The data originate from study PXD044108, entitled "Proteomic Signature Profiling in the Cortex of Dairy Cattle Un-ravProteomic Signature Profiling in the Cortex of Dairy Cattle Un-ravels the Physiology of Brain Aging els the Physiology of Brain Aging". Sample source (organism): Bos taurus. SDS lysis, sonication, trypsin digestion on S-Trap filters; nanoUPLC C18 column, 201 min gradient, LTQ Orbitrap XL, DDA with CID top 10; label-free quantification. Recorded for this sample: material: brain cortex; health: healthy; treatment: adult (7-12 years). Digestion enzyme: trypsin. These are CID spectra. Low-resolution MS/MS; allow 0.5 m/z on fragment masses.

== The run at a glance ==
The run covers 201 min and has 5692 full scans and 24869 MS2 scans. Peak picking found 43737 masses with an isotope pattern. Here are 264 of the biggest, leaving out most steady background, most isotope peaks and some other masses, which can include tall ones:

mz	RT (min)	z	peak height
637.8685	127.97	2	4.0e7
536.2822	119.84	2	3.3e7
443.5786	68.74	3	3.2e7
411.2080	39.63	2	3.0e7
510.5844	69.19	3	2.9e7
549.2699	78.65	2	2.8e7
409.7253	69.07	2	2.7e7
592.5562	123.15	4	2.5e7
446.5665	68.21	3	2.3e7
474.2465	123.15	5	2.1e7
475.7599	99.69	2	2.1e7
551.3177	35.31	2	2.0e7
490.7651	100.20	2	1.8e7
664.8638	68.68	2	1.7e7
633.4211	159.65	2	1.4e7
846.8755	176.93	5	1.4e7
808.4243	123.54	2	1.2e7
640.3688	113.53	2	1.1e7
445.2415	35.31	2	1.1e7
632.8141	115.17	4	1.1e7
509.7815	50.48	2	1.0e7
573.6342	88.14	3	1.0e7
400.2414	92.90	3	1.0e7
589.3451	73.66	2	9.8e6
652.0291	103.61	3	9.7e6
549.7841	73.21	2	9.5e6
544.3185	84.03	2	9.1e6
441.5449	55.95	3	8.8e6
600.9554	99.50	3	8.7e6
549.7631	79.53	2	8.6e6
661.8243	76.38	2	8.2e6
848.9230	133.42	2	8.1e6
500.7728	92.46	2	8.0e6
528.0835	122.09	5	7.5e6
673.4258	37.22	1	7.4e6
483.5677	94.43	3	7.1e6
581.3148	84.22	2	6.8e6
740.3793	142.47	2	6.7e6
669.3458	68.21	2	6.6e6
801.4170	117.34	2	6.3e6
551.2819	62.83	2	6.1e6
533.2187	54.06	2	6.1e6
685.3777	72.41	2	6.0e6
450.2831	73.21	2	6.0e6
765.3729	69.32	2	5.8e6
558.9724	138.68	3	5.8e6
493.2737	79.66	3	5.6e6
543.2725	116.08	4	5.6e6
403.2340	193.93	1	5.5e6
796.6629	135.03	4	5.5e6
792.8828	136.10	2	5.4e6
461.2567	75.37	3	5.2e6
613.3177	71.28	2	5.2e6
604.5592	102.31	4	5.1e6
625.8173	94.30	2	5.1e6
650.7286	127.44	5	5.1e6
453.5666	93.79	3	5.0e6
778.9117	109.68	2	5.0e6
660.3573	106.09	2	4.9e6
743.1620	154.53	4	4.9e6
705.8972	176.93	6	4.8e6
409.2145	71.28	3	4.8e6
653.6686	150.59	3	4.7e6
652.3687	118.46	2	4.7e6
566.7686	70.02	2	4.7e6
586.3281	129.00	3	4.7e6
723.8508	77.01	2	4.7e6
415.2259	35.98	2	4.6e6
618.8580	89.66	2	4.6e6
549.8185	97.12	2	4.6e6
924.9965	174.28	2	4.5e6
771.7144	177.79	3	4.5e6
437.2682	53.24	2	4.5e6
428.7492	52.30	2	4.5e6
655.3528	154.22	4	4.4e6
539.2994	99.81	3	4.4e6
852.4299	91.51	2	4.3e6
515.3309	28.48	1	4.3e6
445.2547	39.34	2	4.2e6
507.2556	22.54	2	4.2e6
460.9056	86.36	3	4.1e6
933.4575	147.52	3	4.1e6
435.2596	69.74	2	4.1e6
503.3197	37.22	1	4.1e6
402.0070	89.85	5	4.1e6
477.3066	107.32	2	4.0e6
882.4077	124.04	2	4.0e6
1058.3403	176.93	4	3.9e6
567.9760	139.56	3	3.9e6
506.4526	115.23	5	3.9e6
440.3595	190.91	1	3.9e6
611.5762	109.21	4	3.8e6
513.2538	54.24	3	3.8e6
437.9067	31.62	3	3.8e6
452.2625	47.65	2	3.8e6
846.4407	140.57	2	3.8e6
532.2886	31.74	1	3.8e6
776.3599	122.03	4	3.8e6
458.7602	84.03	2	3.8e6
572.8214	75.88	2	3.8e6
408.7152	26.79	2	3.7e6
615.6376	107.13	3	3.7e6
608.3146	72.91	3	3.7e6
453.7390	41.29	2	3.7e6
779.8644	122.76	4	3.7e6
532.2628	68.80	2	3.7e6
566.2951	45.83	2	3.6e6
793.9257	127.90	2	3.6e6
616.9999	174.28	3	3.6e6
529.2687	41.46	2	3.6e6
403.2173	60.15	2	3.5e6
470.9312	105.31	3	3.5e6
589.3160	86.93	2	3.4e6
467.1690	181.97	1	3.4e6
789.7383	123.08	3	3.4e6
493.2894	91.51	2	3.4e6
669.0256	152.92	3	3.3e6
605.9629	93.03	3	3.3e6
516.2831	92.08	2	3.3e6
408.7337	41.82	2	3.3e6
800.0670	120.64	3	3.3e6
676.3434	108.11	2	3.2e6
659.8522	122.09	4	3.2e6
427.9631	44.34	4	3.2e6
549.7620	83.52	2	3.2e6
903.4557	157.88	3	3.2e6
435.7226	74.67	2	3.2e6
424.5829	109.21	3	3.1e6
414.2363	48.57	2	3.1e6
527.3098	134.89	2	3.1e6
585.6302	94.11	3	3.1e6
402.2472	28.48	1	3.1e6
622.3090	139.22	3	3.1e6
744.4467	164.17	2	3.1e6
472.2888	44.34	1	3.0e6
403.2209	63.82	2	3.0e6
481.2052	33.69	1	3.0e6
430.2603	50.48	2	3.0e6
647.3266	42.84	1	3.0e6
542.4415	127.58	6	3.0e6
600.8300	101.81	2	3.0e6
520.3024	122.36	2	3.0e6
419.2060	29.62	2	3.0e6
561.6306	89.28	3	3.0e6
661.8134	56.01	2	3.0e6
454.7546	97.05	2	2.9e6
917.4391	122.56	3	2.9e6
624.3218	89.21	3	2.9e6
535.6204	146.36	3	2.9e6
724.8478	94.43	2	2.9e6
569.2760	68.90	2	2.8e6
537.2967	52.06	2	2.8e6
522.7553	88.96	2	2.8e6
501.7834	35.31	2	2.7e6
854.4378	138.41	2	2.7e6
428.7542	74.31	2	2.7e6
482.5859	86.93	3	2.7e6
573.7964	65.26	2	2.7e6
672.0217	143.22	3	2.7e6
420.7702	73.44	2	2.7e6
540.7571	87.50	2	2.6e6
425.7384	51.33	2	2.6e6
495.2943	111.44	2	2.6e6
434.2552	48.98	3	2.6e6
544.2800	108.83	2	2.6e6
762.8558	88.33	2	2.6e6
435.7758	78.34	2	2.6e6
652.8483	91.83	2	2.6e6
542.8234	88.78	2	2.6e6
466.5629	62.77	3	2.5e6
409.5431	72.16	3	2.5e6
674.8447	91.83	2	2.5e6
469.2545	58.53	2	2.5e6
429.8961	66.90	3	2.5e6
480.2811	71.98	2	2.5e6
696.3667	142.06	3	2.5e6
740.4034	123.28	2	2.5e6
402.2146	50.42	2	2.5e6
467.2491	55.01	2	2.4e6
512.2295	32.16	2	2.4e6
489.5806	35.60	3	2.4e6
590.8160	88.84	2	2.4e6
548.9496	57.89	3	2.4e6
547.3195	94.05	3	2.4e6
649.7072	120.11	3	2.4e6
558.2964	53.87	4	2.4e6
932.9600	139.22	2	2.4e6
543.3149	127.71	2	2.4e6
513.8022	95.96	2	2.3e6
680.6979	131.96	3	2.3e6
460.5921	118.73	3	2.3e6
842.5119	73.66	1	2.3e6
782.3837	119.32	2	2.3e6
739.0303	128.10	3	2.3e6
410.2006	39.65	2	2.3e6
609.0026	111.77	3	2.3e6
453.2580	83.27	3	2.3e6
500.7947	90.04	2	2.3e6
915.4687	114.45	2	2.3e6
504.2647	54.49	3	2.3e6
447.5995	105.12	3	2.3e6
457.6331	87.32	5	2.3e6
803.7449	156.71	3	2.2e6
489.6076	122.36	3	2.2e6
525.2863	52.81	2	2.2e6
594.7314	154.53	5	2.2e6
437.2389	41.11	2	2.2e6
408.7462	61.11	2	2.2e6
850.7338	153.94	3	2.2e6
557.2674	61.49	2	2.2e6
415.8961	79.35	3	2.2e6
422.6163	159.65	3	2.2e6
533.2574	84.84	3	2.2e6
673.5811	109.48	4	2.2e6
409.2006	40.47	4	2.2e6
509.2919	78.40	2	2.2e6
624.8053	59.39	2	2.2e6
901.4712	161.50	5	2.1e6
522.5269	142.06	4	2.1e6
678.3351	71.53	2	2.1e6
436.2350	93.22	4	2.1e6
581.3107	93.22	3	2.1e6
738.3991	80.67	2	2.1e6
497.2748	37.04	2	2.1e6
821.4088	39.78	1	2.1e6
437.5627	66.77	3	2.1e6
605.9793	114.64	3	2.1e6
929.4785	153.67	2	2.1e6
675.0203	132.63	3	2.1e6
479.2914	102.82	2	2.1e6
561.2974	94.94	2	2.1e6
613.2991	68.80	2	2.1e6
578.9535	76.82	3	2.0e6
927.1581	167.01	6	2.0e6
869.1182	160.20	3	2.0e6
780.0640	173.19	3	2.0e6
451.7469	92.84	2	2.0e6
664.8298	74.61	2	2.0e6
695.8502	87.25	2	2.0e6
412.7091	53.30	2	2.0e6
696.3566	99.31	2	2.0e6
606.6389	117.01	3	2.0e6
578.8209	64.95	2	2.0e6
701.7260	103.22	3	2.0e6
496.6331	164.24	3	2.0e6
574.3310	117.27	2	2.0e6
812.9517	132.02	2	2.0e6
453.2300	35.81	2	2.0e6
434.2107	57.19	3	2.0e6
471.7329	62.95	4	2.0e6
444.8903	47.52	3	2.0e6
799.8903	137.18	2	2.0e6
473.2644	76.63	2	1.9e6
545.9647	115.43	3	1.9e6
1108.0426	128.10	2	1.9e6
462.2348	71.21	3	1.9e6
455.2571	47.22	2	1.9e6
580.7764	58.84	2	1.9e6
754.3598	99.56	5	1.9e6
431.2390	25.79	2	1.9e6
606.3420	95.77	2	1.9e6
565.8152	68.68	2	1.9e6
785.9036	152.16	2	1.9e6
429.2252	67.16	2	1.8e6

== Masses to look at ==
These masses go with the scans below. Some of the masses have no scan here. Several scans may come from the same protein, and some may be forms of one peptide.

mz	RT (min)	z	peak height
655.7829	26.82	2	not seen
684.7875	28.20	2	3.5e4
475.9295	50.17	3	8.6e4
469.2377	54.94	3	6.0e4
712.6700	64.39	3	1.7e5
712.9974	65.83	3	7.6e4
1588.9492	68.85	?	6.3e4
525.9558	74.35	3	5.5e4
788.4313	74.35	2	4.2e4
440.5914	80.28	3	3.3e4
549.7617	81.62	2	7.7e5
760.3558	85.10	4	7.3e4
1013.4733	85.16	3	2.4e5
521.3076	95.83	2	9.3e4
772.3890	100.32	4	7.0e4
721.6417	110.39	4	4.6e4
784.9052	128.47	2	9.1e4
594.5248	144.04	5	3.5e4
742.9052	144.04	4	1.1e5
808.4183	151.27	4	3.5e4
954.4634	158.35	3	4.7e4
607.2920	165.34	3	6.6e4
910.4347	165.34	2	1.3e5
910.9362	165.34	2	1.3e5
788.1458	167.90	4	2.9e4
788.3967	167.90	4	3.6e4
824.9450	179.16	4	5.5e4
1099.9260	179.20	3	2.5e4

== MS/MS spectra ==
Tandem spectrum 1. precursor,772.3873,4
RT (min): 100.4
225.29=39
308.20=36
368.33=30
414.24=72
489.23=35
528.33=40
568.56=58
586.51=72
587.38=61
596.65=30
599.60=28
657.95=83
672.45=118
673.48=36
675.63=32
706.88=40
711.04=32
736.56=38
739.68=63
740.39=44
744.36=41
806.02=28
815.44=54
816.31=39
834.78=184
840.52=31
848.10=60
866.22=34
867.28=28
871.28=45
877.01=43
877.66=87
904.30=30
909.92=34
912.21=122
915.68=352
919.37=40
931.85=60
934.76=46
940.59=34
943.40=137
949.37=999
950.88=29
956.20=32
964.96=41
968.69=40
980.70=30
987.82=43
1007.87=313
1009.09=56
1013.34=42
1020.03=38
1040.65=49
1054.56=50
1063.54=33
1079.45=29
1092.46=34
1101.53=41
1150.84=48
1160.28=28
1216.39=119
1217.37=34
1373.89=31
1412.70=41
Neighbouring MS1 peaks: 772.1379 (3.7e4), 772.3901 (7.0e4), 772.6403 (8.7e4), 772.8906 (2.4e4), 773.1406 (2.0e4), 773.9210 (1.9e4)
Ion assignments: 414.24 [y4], 736.56 [y14++], 815.44 [y16++], 1007.87 [y19++], 1150.84 [y22++], 1054.56 [b10-H2O], 672.45 [y13++ or y19+++]
Peptide: LQTDQAEASKPTWGTQGDFSTTHALPAVK selected as M+1 (55%); alternatively LQTDQ[+0.9840]AEASKPTWGTQGDFSTTHALPAVK (15%); alternatively LQ[+0.9840]TDQAEASKPTWGTQGDFSTTHALPAVK (10%)
Protein: Calcium dependent secretion activator (CADPS, F1MKZ3)

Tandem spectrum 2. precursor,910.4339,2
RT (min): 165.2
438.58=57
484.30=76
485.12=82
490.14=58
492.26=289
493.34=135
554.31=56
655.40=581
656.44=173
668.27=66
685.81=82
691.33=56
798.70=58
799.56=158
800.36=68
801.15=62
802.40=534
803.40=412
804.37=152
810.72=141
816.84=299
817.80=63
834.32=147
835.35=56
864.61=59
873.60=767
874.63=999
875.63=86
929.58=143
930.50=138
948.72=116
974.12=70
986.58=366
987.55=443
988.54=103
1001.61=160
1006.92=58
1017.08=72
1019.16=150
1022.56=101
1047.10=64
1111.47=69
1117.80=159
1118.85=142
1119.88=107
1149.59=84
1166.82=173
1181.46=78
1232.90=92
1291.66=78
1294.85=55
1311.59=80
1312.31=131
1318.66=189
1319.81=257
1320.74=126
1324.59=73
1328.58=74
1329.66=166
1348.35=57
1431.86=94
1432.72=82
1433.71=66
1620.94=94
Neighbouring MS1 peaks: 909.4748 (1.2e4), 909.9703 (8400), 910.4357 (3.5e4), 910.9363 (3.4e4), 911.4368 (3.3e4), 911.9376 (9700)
Ion assignments: 492.26 [y4], 655.40 [y5], 802.40 [y6], 873.60 [y7], 986.58 [y8], 1117.80 [y9], 1318.66 [y11], 1431.86 [y12], 810.72 [y14++], 834.32 [b8], 1328.58 [b12], 484.30 [b5-H2O], 929.58 [b9-H2O], 1001.61 [b10-NH3], 1311.59 [b12-NH3], 656.44 [y5 13C], 835.35 [b8 13C], 1118.85 [y9 13C], 1432.72 [y12 13C]
Peptide: TVGMLSNMIAFYDMAR (99%)
Protein: V-type proton ATPase catalytic subunit A (ATP6V1A, P31404)

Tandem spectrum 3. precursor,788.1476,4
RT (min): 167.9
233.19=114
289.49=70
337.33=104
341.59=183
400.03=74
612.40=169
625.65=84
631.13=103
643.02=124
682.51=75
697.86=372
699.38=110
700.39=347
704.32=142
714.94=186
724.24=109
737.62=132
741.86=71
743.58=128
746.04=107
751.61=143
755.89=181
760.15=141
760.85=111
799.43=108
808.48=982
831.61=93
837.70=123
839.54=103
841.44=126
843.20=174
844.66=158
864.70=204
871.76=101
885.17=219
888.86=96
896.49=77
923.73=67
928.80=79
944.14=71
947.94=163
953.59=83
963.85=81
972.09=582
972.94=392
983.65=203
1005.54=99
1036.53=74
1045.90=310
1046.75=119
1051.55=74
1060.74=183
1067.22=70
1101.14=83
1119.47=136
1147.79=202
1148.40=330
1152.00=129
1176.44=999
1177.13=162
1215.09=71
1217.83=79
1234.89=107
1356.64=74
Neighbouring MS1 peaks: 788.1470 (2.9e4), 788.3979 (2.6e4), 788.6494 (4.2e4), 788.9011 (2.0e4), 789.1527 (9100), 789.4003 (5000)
Ion assignments: 714.94 [y11++], 864.70 [y14++], 928.80 [y15++], 972.09 [y16++], 1045.90 [y17++], 697.86 [y17+++], 1119.47 [y18++], 1147.79 [y19++], 1176.44 [y20++], 841.44 [y22+++], 700.39 [b6], 896.49 [b9-NH3], 799.43 [b7 or y6-H2O]
Peptide: QENQEAVGGFFSQIGELYVVHHLWAYK (90%)
Protein: Nipsnap homolog 1 (NIPSNAP1, A0A3Q1N363)

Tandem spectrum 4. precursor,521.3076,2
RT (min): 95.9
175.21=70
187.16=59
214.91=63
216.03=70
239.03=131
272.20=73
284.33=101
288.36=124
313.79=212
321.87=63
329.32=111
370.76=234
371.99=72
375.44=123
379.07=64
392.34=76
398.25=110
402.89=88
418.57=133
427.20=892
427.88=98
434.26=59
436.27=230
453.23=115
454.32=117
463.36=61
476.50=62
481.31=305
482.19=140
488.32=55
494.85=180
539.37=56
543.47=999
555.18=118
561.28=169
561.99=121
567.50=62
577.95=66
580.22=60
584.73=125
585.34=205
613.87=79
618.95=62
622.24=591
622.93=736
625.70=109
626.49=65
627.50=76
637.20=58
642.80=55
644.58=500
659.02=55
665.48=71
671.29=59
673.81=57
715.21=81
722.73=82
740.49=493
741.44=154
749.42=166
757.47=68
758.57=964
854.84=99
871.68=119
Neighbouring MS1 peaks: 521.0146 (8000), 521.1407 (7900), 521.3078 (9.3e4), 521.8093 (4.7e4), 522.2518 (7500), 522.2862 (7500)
Ion assignments: 175.21 [y1], 288.36 [y2], 375.44 [y3], 543.47 [y5], 644.58 [y6], 758.57 [y7], 871.68 [y8], 284.33 [b3], 398.25 [b4], 627.50 [y6-NH3]
Peptide: GLLNTPASLR (99%)
Protein: CD200 molecule (CD200, F6RWN3)

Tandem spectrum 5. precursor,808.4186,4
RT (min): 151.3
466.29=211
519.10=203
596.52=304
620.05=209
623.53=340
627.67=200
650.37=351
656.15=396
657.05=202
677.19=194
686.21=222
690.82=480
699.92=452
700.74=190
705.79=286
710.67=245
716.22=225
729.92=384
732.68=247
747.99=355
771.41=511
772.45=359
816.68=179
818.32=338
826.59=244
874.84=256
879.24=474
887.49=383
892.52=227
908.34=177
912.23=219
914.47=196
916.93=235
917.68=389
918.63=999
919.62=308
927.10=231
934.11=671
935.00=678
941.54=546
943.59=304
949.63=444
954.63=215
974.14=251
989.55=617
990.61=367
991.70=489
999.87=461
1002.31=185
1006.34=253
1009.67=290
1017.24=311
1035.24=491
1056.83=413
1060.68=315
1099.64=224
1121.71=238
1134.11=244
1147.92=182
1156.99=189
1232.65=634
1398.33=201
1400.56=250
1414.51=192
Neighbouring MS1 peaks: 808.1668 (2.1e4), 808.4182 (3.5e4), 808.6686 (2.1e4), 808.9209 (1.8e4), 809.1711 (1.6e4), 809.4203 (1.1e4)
Ion assignments: 771.41 [y7], 918.63 [y8], 989.55 [y9], 1232.65 [y11], 916.93 [y16++], 1017.24 [y18++], 1060.68 [b9], 879.24 [b15++], 999.87 [b17++], 1056.83 [b18++], 1156.99 [b20++], 1009.67 [b26+++], 747.99 [b13++ or b19+++], 919.62 [y8 13C], 990.61 [y9 13C]
Peptide: KIKVDEFVTHSLPFDQINEAFDLMHAGK selected as M+1 (60%); alternatively KIKVDEFVTHSLPFDQ[+0.9840]INEAFDLMHAGK (25%)
The extra dalton could be deamidation or an isotope peak.
Protein: Alcohol dehydrogenase class-3 (ADH5, Q3ZC42)

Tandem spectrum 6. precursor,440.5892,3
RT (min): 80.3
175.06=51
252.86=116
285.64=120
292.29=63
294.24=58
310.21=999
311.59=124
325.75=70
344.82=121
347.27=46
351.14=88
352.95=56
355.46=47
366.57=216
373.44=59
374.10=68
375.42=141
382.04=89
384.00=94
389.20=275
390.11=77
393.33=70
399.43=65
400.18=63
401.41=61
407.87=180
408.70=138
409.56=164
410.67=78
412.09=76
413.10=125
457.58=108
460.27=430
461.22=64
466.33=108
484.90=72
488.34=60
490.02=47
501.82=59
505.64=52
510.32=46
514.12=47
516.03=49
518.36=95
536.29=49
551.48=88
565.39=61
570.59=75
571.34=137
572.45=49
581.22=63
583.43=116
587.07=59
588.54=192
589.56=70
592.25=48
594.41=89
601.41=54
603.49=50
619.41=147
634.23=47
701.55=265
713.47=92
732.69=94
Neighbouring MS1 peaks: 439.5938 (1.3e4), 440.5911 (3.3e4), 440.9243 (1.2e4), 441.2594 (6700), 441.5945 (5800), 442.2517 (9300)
Ion assignments: 460.27 [y4], 588.54 [y5], 701.55 [y6], 294.24 [b2], 252.86 [b4++], 619.41 [b5], 310.21 [b5++], 732.69 [b6], 466.33 [b8++], 311.59 [b8+++], 457.58 [y8++ or b8-H2O++], 461.22 [y4 13C], 589.56 [y5 13C]
Peptide: HRLPDLQATLR (99%)
Protein: NCK interacting protein with SH3 domain (NCKIPSD, A0AAA9SB48)

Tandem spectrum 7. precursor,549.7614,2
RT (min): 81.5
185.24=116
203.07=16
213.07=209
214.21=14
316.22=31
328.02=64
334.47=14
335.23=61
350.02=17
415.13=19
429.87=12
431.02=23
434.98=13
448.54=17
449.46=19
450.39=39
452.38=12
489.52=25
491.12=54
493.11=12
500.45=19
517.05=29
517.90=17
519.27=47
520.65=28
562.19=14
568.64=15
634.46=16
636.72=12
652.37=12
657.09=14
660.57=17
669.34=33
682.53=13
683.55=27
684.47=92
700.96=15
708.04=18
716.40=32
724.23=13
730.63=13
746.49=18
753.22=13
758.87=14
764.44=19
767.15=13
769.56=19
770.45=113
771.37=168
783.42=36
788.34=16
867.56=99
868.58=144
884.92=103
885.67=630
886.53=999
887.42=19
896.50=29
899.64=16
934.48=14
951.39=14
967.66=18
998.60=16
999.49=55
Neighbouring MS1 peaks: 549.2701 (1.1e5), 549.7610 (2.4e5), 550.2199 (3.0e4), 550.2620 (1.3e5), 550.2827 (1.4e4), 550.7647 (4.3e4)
Ion assignments: 771.37 [y8], 886.53 [y9], 213.07 [b2], 328.02 [b3], 867.56 [b9], 185.24 [a2], 896.50 [a10], 887.42 [y9 13C]
Peptide: LVDGGGHC[+57.0215]AGR (80%)
Protein: WC1 isolate CH149 (WC-7, A0A3Q1MC87), if the peptide is right

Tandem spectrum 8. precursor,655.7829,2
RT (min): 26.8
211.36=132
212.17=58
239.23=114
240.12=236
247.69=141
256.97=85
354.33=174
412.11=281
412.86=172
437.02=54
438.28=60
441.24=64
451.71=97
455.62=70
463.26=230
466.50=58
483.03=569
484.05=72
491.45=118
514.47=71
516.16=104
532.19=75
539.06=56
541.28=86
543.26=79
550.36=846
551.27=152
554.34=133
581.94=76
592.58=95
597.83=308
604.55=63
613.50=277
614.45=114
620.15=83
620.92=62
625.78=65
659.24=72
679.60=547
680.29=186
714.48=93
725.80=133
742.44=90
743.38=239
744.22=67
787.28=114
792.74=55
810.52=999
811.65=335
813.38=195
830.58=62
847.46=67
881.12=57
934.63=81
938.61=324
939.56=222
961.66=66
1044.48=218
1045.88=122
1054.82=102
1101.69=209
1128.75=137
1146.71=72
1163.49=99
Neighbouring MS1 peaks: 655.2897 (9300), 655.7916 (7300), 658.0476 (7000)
Ion assignments: 463.26 [y4], 550.36 [y5], 679.60 [y6], 810.52 [y7], 441.24 [y8++], 938.61 [y9], 847.46 [b8], 934.63 [b9], 1163.49 [b11], 239.23 [b2-H2O], 240.12 [b2-NH3], 354.33 [b3-H2O], 412.11 [b4-NH3], 742.44 [b7-H2O], 743.38 [b7-NH3], 830.58 [b8-NH3], 1044.48 [b10-H2O], 1146.71 [b11-NH3], 551.27 [y5 13C], 744.22 [b7-NH3 13C], 811.65 [y7 13C], 939.56 [y9 13C]
Peptide: QQDGAMESSQTK selected as M+1 (75%); alternatively Q[+0.9840]QDGAMESSQTK (5%)
Protein: Calcium-transporting ATPase (ATP2B3, F1MS16), if the peptide is right

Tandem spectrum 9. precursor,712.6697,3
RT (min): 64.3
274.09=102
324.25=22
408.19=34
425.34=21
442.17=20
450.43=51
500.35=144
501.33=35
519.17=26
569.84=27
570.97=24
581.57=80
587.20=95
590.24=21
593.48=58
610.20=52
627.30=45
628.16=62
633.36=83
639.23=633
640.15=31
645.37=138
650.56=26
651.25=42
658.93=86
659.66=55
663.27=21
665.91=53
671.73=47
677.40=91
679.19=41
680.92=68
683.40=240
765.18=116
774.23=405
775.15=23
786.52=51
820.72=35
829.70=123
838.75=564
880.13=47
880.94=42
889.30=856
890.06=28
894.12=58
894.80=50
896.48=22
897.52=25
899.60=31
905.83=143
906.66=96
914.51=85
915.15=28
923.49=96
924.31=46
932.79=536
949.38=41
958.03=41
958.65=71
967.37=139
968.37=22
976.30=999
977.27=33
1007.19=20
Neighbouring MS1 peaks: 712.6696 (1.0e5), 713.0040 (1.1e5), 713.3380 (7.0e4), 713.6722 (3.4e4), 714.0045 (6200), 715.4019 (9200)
Ion assignments: 274.09 [y2], 500.35 [y4], 628.16 [y5], 786.52 [y7], 899.60 [y8], 658.93 [y11++], 774.23 [y13++], 838.75 [y14++], 889.30 [y15++], 932.79 [y16++], 976.30 [y17++], 590.24 [b6], 967.37 [y17-NH3++ or y17-H2O++], 501.33 [y4 13C]
Peptide: ANSSTEETC[+57.0215]QELASKPEVR (99%)
Protein: PAXIP1 associated glutamate rich protein 1 (PRRT2, A0AAA9TQS6)

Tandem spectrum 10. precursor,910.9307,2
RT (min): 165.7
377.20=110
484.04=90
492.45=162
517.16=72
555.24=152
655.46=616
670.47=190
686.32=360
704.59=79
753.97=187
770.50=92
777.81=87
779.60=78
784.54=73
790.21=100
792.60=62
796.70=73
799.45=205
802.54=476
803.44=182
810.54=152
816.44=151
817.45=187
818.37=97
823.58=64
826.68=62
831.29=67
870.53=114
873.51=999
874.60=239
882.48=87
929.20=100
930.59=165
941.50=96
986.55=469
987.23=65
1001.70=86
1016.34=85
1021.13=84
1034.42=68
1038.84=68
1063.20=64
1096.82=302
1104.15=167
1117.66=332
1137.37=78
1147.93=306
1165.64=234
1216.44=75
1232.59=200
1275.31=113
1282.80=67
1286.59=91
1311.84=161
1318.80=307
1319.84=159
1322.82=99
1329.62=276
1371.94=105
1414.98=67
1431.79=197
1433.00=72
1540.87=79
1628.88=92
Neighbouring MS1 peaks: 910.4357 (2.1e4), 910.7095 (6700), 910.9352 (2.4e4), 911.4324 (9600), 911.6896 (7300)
Relative to scan 2, this peptide measures about 0.99 Da heavier. The peaks in common include that scan's y4, y5, y6, y7, y8 and y9.
Ion assignments: 377.20 [y3], 492.45 [y4], 655.46 [y5], 802.54 [y6], 873.51 [y7], 986.55 [y8], 1117.66 [y9], 1232.59 [y10], 704.59 [b7], 1329.62 [b12], 784.54 [y6-H2O], 686.32 [b7-H2O], 817.45 [b8-H2O], 930.59 [b9-H2O], 1001.70 [b10-H2O], 1311.84 [b12-H2O], 1628.88 [b15-H2O], 803.44 [y6 13C], 818.37 [b8-H2O 13C], 874.60 [y7 13C]
Peptide: TVGMLSN[+0.9840]MIAFYDMAR (60%); alternatively TVGMLSNMIAFYDMAR selected as M+1 (40%)
The extra dalton could be deamidation or an isotope peak.
Protein: V-type proton ATPase catalytic subunit A (ATP6V1A, P31404)

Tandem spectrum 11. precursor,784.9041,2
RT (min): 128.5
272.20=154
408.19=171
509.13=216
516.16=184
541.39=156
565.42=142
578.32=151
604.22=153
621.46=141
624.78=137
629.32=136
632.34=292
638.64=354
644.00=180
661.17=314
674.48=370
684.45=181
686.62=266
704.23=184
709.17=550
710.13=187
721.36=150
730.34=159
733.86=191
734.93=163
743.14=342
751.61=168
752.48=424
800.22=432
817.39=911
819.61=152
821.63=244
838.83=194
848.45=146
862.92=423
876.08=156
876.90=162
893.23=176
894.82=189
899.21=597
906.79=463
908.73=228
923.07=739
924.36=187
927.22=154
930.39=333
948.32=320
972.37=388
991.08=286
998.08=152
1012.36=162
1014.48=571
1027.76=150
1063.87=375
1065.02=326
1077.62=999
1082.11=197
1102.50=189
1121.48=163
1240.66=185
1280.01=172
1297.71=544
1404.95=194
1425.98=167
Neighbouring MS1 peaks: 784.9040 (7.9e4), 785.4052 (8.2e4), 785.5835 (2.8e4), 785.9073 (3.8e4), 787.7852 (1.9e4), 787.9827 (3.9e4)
Ion assignments: 272.20 [y2], 629.32 [y5], 730.34 [y6], 817.39 [y7], 930.39 [y8], 1077.62 [y9], 1240.66 [y10], 752.48 [b6], 1297.71 [b11]
Peptide: SQIYFLSTEDLPR (99%)
Protein: A-type potassium channel modulatory protein DPP6 (DPP6, P42659)

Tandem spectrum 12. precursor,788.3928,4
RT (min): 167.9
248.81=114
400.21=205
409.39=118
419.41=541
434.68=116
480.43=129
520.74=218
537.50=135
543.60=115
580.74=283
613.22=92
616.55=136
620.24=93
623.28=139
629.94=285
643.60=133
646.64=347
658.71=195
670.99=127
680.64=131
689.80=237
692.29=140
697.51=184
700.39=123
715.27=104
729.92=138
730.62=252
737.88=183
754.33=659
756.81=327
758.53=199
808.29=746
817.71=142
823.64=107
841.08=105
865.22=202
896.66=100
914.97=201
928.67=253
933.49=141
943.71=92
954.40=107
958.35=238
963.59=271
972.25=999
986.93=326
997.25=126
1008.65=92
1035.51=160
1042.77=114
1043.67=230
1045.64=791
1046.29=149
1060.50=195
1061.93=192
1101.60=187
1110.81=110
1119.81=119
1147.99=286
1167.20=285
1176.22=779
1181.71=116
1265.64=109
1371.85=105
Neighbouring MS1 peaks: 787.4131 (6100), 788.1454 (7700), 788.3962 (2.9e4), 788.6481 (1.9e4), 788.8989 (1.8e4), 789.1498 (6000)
Ion assignments: 409.39 [y6++], 954.40 [y7], 808.29 [y13++], 928.67 [y15++], 972.25 [y16++], 1045.64 [y17++], 697.51 [y17+++], 1147.99 [y19++], 1176.22 [y20++], 700.39 [b6], 1060.50 [b10], 1035.51 [y8-H2O], 817.71 [y21+++ or y6], 1167.20 [b21++ or y20-H2O++]
Peptide: QENQEAVGGFFSQIGELYVVHHLWAYK selected as M+1 (60%); alternatively QENQEAVGGFFSQ[+0.9840]IGELYVVHHLWAYK (5%)
The extra dalton could be deamidation or an isotope peak.
Protein: Nipsnap homolog 1 (NIPSNAP1, A0A3Q1N363), if the peptide is right

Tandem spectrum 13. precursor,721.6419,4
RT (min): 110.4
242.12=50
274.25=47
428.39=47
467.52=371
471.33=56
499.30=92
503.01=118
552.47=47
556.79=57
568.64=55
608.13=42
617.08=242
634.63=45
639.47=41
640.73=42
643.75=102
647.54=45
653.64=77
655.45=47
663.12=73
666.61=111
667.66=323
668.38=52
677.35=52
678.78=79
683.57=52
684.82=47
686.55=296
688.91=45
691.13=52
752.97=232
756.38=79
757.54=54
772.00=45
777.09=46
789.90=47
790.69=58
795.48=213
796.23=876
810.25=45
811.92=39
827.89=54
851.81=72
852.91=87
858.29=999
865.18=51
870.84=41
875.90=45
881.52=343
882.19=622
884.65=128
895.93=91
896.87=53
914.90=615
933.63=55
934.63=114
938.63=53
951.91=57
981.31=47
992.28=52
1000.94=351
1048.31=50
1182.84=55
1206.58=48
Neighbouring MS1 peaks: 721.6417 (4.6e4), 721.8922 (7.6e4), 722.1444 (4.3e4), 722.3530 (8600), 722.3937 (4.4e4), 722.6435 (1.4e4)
Ion assignments: 274.25 [y2], 933.63 [y8], 467.52 [y8++], 503.01 [y9++], 617.08 [y11++], 666.61 [y12++], 795.48 [y14++], 895.93 [y16++], 1000.94 [y18++], 667.66 [y18+++], 881.52 [y24+++], 914.90 [y25+++], 242.12 [b3], 499.30 [b5], 756.38 [b8], 884.65 [b9], 777.09 [b15++], 882.19 [b17-H2O++]
Peptide: AAVAWEAGKPLSIEEVEVAPPKAHEVR (99%)
Protein: Alcohol dehydrogenase class-3 (ADH5, Q3ZC42)

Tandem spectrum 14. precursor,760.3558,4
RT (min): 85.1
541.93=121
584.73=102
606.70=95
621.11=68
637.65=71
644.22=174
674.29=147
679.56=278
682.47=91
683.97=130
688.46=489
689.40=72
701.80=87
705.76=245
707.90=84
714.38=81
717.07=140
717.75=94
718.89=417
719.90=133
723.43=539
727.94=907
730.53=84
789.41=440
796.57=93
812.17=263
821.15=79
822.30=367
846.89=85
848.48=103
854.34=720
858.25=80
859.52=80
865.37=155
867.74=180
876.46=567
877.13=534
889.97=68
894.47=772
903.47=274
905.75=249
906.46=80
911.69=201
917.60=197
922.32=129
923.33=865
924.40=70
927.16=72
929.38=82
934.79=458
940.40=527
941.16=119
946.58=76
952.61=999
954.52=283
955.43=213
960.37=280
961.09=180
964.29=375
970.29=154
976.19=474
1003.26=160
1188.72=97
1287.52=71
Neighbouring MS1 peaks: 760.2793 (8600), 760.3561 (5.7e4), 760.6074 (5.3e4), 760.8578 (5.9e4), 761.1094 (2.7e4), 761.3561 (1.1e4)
Ion assignments: 796.57 [y8], 718.89 [y14++], 812.17 [y16++], 876.46 [y17++], 954.52 [y19++], 679.56 [y20+++], 789.41 [y23+++], 822.30 [y24+++], 865.37 [y25+++], 894.47 [y26+++], 923.33 [y27+++], 976.19 [y29+++], 674.29 [b7], 1003.26 [b10], 1188.72 [b12]
Peptide: [+42.0106]-AASSSEVSEIKGVEEGPQTQGEGPGHSEGR (99%)
Protein: PAXIP1 associated glutamate rich protein 1 (PRRT2, A0AAA9TQS6)

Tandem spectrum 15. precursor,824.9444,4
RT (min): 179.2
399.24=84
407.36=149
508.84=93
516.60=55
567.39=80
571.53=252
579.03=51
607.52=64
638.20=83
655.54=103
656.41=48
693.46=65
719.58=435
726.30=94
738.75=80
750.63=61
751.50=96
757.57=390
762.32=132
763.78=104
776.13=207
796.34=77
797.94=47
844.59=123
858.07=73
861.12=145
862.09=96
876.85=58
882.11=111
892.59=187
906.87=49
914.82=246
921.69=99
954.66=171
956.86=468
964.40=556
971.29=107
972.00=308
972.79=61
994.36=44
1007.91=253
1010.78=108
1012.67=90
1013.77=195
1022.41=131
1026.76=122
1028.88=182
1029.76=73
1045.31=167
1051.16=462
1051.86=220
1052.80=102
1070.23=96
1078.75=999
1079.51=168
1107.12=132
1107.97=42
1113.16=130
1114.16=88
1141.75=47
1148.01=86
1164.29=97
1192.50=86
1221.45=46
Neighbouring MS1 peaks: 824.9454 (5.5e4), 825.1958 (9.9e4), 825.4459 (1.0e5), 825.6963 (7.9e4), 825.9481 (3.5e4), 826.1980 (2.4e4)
Ion assignments: 407.36 [y3], 914.82 [y8], 972.00 [y9], 1028.88 [y10], 1141.75 [y11], 607.52 [b11++], 956.86 [b17++], 1022.41 [b18++], 1078.75 [b19++], 719.58 [b19+++], 757.57 [b20+++], 1192.50 [b22++], 964.40 [b27+++], 1051.16 [b29+++], 954.66 [y9-NH3], 1010.78 [y10-H2O], 750.63 [b7-H2O], 655.54 [y5 or b6], 1029.76 [y10 13C]
Peptide: VADKIQLISNMLDKVNEMIIGGGMAFTFLK (90%)
Protein: Phosphoglycerate kinase 1 (PGK1, Q3T0P6)

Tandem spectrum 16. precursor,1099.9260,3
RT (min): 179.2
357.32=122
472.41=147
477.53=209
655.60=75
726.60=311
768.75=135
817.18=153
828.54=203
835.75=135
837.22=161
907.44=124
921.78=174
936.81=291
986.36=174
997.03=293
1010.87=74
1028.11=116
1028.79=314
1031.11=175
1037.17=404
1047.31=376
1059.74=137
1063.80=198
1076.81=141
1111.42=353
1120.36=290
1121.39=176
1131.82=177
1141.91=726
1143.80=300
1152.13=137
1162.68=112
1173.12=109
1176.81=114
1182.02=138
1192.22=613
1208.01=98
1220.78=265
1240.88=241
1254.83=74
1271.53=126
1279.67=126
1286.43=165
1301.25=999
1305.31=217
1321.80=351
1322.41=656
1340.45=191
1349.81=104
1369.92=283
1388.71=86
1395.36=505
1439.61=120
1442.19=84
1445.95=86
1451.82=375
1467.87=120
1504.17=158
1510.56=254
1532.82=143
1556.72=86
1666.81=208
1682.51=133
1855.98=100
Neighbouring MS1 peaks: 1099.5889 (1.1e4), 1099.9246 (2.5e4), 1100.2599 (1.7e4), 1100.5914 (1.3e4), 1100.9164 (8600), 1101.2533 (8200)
Ion assignments: 726.60 [y6], 1028.79 [y10], 1141.91 [y11], 1254.83 [y12], 986.36 [y18++], 768.75 [b7], 1192.22 [b22++], 1220.78 [b23++], 1286.43 [b24++], 1395.36 [b26++], 1445.95 [b27++], 1010.87 [y10-H2O], 1510.56 [b28-H2O++], 1321.80 [y24++ or b25++], 1442.19 [b13 or y26++]
Peptide: VADKIQLISNMLDKVNEMIIGGGMAFTFLK selected as M+1 (90%)
Protein: Phosphoglycerate kinase 1 (PGK1, Q3T0P6)

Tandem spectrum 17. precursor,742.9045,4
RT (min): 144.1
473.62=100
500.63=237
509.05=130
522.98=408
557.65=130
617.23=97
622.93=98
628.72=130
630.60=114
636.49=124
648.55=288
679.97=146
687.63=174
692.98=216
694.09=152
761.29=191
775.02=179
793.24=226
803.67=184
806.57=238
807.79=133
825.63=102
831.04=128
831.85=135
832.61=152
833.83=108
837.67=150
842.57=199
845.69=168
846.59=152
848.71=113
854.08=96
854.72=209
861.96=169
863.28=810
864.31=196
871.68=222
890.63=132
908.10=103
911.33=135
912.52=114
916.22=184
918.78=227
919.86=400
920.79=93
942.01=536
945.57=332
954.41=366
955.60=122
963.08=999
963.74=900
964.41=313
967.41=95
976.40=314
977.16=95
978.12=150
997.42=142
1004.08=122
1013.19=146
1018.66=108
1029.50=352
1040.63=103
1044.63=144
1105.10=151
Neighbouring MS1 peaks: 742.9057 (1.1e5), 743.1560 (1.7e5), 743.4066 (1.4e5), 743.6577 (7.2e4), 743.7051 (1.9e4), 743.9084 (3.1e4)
Ion assignments: 648.55 [y6], 890.63 [y8], 1018.66 [y9], 863.28 [y15++], 919.86 [y16++], 963.08 [y17++], 945.57 [b8], 1044.63 [b9], 522.98 [b9++], 622.93 [b11++], 679.97 [b12++], 793.24 [b14++], 976.40 [b17++]
Peptide: SKDKEEDLVSLNILHTQQELSTVLTK (99%)
Protein: Reticulon (RTN4, F1N405)

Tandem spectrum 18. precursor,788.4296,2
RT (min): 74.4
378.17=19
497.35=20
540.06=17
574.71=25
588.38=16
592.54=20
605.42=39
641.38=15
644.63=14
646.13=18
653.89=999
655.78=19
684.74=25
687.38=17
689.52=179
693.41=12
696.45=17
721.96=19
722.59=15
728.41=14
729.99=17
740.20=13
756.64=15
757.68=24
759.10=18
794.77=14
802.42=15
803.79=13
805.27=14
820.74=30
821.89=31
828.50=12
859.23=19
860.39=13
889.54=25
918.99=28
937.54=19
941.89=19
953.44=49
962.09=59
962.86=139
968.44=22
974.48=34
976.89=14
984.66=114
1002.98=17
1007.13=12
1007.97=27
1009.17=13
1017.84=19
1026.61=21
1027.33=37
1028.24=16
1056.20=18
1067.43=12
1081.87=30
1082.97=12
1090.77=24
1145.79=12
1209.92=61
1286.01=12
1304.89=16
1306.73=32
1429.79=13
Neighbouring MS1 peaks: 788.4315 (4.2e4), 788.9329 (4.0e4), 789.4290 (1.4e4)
Ion assignments: 984.66 [y11], 1209.92 [y13], 605.42 [y13++], 1306.73 [y14], 653.89 [y14++], 592.54 [b6], 689.52 [b7], 889.54 [b9]
Peptide: VVAPPQPEAAAAAAGQK (90%)
Protein: Brain enriched myelin associated protein 1 (BCAS1, A0A3Q1LQB6)

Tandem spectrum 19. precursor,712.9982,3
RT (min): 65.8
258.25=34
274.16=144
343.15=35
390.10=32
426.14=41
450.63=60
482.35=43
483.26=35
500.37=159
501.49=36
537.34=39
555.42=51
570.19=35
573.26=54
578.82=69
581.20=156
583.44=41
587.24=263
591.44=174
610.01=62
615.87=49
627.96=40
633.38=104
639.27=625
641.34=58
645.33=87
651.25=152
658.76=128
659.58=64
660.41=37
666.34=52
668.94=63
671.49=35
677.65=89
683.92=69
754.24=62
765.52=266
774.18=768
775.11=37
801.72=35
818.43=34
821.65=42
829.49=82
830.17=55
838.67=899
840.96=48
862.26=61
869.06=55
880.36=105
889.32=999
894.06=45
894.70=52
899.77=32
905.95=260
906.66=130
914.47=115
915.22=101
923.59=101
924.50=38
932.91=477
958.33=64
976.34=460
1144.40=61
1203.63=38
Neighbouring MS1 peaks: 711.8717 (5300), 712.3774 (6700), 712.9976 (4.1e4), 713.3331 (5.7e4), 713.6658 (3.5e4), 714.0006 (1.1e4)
Ion assignments: 500.37 [y4], 899.77 [y8], 578.82 [y10++], 658.76 [y11++], 774.18 [y13++], 838.67 [y14++], 889.32 [y15++], 976.34 [y17++], 651.25 [y17+++], 591.44 [b6], 555.42 [b10++], 829.49 [y14-H2O++], 343.15 [b4-H2O], 573.26 [b6-H2O], 274.16 [y2 or b3], 880.36 [y15-H2O++ or y15-NH3++], 923.59 [b17-H2O++ or y16-H2O++], 501.49 [y4 13C]
Peptide: AN[+0.9840]SSTEETC[+57.0215]QELASKPEVR (45%); alternatively ANSSTEETC[+57.0215]Q[+0.9840]ELASKPEVR (10%)
Too few site-determining ions to place the modification firmly.
Protein: PAXIP1 associated glutamate rich protein 1 (PRRT2, A0AAA9TQS6), if the peptide is right

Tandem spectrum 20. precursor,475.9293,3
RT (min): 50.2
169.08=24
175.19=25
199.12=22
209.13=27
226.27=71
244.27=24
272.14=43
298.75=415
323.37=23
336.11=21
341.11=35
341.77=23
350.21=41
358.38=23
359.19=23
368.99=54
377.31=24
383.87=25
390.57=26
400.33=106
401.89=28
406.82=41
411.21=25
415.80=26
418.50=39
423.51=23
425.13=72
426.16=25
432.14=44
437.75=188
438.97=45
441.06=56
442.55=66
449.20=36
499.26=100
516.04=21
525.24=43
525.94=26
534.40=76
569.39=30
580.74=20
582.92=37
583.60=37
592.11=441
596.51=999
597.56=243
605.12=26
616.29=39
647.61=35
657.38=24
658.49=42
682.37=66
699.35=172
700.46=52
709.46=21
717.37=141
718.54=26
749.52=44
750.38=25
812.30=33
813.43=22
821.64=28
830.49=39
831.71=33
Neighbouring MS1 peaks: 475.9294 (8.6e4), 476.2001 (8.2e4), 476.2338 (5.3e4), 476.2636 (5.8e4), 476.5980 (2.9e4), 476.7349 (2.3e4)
Ion assignments: 175.19 [y1], 272.14 [y2], 400.33 [y3], 499.26 [y4], 596.51 [y5], 298.75 [y5++], 709.46 [y6], 592.11 [y10++], 437.75 [y11+++], 244.27 [b2], 616.29 [b5], 717.37 [b6], 830.49 [b7], 699.35 [b6-H2O], 597.56 [y5 13C], 700.46 [b6-H2O 13C], 718.54 [b6 13C]
Peptide: DKDEQTLPVKPR (99%)
Protein: Solute carrier family 24 member 2 (SLC24A2, E1BM98)

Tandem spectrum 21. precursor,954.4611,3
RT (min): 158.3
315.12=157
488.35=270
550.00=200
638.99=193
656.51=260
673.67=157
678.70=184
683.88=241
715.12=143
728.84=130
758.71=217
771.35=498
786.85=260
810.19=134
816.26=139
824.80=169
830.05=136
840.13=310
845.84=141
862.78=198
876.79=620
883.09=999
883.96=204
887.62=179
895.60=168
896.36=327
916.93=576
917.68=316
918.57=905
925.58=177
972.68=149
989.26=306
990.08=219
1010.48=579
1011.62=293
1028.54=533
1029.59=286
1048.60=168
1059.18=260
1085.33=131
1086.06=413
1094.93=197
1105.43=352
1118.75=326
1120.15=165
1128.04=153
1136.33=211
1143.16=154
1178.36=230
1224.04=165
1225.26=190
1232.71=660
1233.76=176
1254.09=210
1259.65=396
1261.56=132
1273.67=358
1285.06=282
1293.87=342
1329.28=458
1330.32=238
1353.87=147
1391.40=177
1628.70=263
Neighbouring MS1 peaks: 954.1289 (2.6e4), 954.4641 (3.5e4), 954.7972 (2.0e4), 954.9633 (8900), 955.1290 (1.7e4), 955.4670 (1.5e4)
Ion assignments: 656.51 [y6], 771.35 [y7], 918.57 [y8], 989.26 [y9], 1118.75 [y10], 1232.71 [y11], 673.67 [y12++], 916.93 [y16++], 678.70 [y18+++], 1136.33 [y20++], 840.13 [y22+++], 883.09 [y23+++], 1028.54 [b9], 758.71 [b13++], 1628.70 [b14], 1225.26 [b21++], 1293.87 [b22++], 1329.28 [b23++], 1010.48 [b9-H2O], 990.08 [y9 13C], 1011.62 [b9-H2O 13C], 1029.59 [b9 13C], 1233.76 [y11 13C]
Peptide: VDEFVTHSLPFDQINEAFDLMHAGK selected as M+1 (55%); alternatively VDEFVTHSLPFDQIN[+0.9840]EAFDLMHAGK (15%); alternatively VDEFVTHSLPFDQ[+0.9840]INEAFDLMHAGK (15%)
Protein: Alcohol dehydrogenase class-3 (ADH5, Q3ZC42)

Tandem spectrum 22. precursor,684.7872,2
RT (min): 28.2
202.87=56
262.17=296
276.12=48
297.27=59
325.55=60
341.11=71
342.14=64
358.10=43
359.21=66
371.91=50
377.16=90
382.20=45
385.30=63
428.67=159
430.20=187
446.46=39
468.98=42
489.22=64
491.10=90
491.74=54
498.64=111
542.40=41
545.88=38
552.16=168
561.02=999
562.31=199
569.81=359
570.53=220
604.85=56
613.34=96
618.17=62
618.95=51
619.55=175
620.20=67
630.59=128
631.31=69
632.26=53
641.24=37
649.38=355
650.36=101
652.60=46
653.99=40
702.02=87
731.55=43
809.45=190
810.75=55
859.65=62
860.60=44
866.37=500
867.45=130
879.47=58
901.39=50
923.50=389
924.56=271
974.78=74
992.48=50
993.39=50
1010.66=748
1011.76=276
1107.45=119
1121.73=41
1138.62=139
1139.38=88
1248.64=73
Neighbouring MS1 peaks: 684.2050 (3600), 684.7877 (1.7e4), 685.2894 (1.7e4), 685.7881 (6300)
Ion assignments: 262.17 [y2], 377.16 [y3], 491.10 [y4], 562.31 [y5], 649.38 [y6], 809.45 [y7], 866.37 [y8], 923.50 [y9], 1010.66 [y10], 1138.62 [y11], 569.81 [y11++], 619.55 [y12++], 1107.45 [b11], 631.31 [y6-H2O], 993.39 [y10-NH3], 561.02 [y11-H2O++], 341.11 [b3-H2O], 542.40 [b6-H2O], 650.36 [y6 13C], 867.45 [y8 13C], 924.56 [y9 13C], 1011.76 [y10 13C]
Peptide: MVQSGGC[+57.0215]SANDSR (99%)
Protein: Calcium dependent secretion activator (CADPS, F1MKZ3)

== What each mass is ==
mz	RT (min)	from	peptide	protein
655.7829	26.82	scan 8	QQDGAMESSQTK selected as M+1 (uncertain)	ATP2B3, if the peptide is right
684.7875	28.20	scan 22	MVQSGGC[+57.0215]SANDSR	CADPS
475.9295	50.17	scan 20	DKDEQTLPVKPR	SLC24A2
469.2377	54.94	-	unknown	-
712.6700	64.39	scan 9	ANSSTEETC[+57.0215]QELASKPEVR	PRRT2
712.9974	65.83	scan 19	AN[+0.9840]SSTEETC[+57.0215]QELASKPEVR (only a guess)	PRRT2, if the peptide is right
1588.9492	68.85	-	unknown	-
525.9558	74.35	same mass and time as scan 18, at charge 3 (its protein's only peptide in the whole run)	VVAPPQPEAAAAAAGQK	BCAS1 (rests on one peptide)
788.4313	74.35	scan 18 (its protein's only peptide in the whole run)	VVAPPQPEAAAAAAGQK	BCAS1 (rests on one peptide)
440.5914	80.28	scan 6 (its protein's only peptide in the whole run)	HRLPDLQATLR	NCKIPSD (rests on one peptide)
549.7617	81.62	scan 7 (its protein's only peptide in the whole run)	LVDGGGHC[+57.0215]AGR (uncertain)	WC-7, if the peptide is right (rests on one peptide)
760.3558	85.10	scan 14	[+42.0106]-AASSSEVSEIKGVEEGPQTQGEGPGHSEGR	PRRT2
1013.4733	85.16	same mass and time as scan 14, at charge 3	[+42.0106]-AASSSEVSEIKGVEEGPQTQGEGPGHSEGR	PRRT2
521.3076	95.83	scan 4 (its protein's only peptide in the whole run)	GLLNTPASLR	CD200 (rests on one peptide)
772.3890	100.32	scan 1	LQTDQAEASKPTWGTQGDFSTTHALPAVK selected as M+1 (modification uncertain)	CADPS
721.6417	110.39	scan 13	AAVAWEAGKPLSIEEVEVAPPKAHEVR	ADH5
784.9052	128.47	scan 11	SQIYFLSTEDLPR	DPP6
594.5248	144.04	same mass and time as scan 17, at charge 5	SKDKEEDLVSLNILHTQQELSTVLTK	RTN4
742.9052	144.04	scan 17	SKDKEEDLVSLNILHTQQELSTVLTK	RTN4
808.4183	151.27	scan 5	KIKVDEFVTHSLPFDQINEAFDLMHAGK selected as M+1 (uncertain)	ADH5
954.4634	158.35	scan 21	VDEFVTHSLPFDQINEAFDLMHAGK selected as M+1 (modification uncertain)	ADH5
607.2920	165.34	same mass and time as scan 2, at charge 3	TVGMLSNMIAFYDMAR	ATP6V1A
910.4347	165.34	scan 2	TVGMLSNMIAFYDMAR	ATP6V1A
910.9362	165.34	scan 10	TVGMLSN[+0.9840]MIAFYDMAR (uncertain)	ATP6V1A
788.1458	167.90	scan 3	QENQEAVGGFFSQIGELYVVHHLWAYK	NIPSNAP1
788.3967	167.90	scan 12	QENQEAVGGFFSQIGELYVVHHLWAYK selected as M+1 (uncertain)	NIPSNAP1, if the peptide is right
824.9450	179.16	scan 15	VADKIQLISNMLDKVNEMIIGGGMAFTFLK	PGK1
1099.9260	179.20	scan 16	VADKIQLISNMLDKVNEMIIGGGMAFTFLK selected as M+1	PGK1

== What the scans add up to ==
- Scans 1 and 22: 2 peptides of Calcium dependent secretion activator (CADPS, F1MKZ3). These scans cover residues 197-209 and 432-460 of its 1354 residues.
- Scans 5, 13 and 21: 3 peptides of Alcohol dehydrogenase class-3 (ADH5, Q3ZC42). These scans cover residues 10-36 and 339-366 of its 374 residues.
- Scans 9 and 14: 2 peptides of PAXIP1 associated glutamate rich protein 1 (PRRT2, A0AAA9TQS6). These scans cover residues 77-106 and 172-190 of its 474 residues. Scan 19 may belong here too.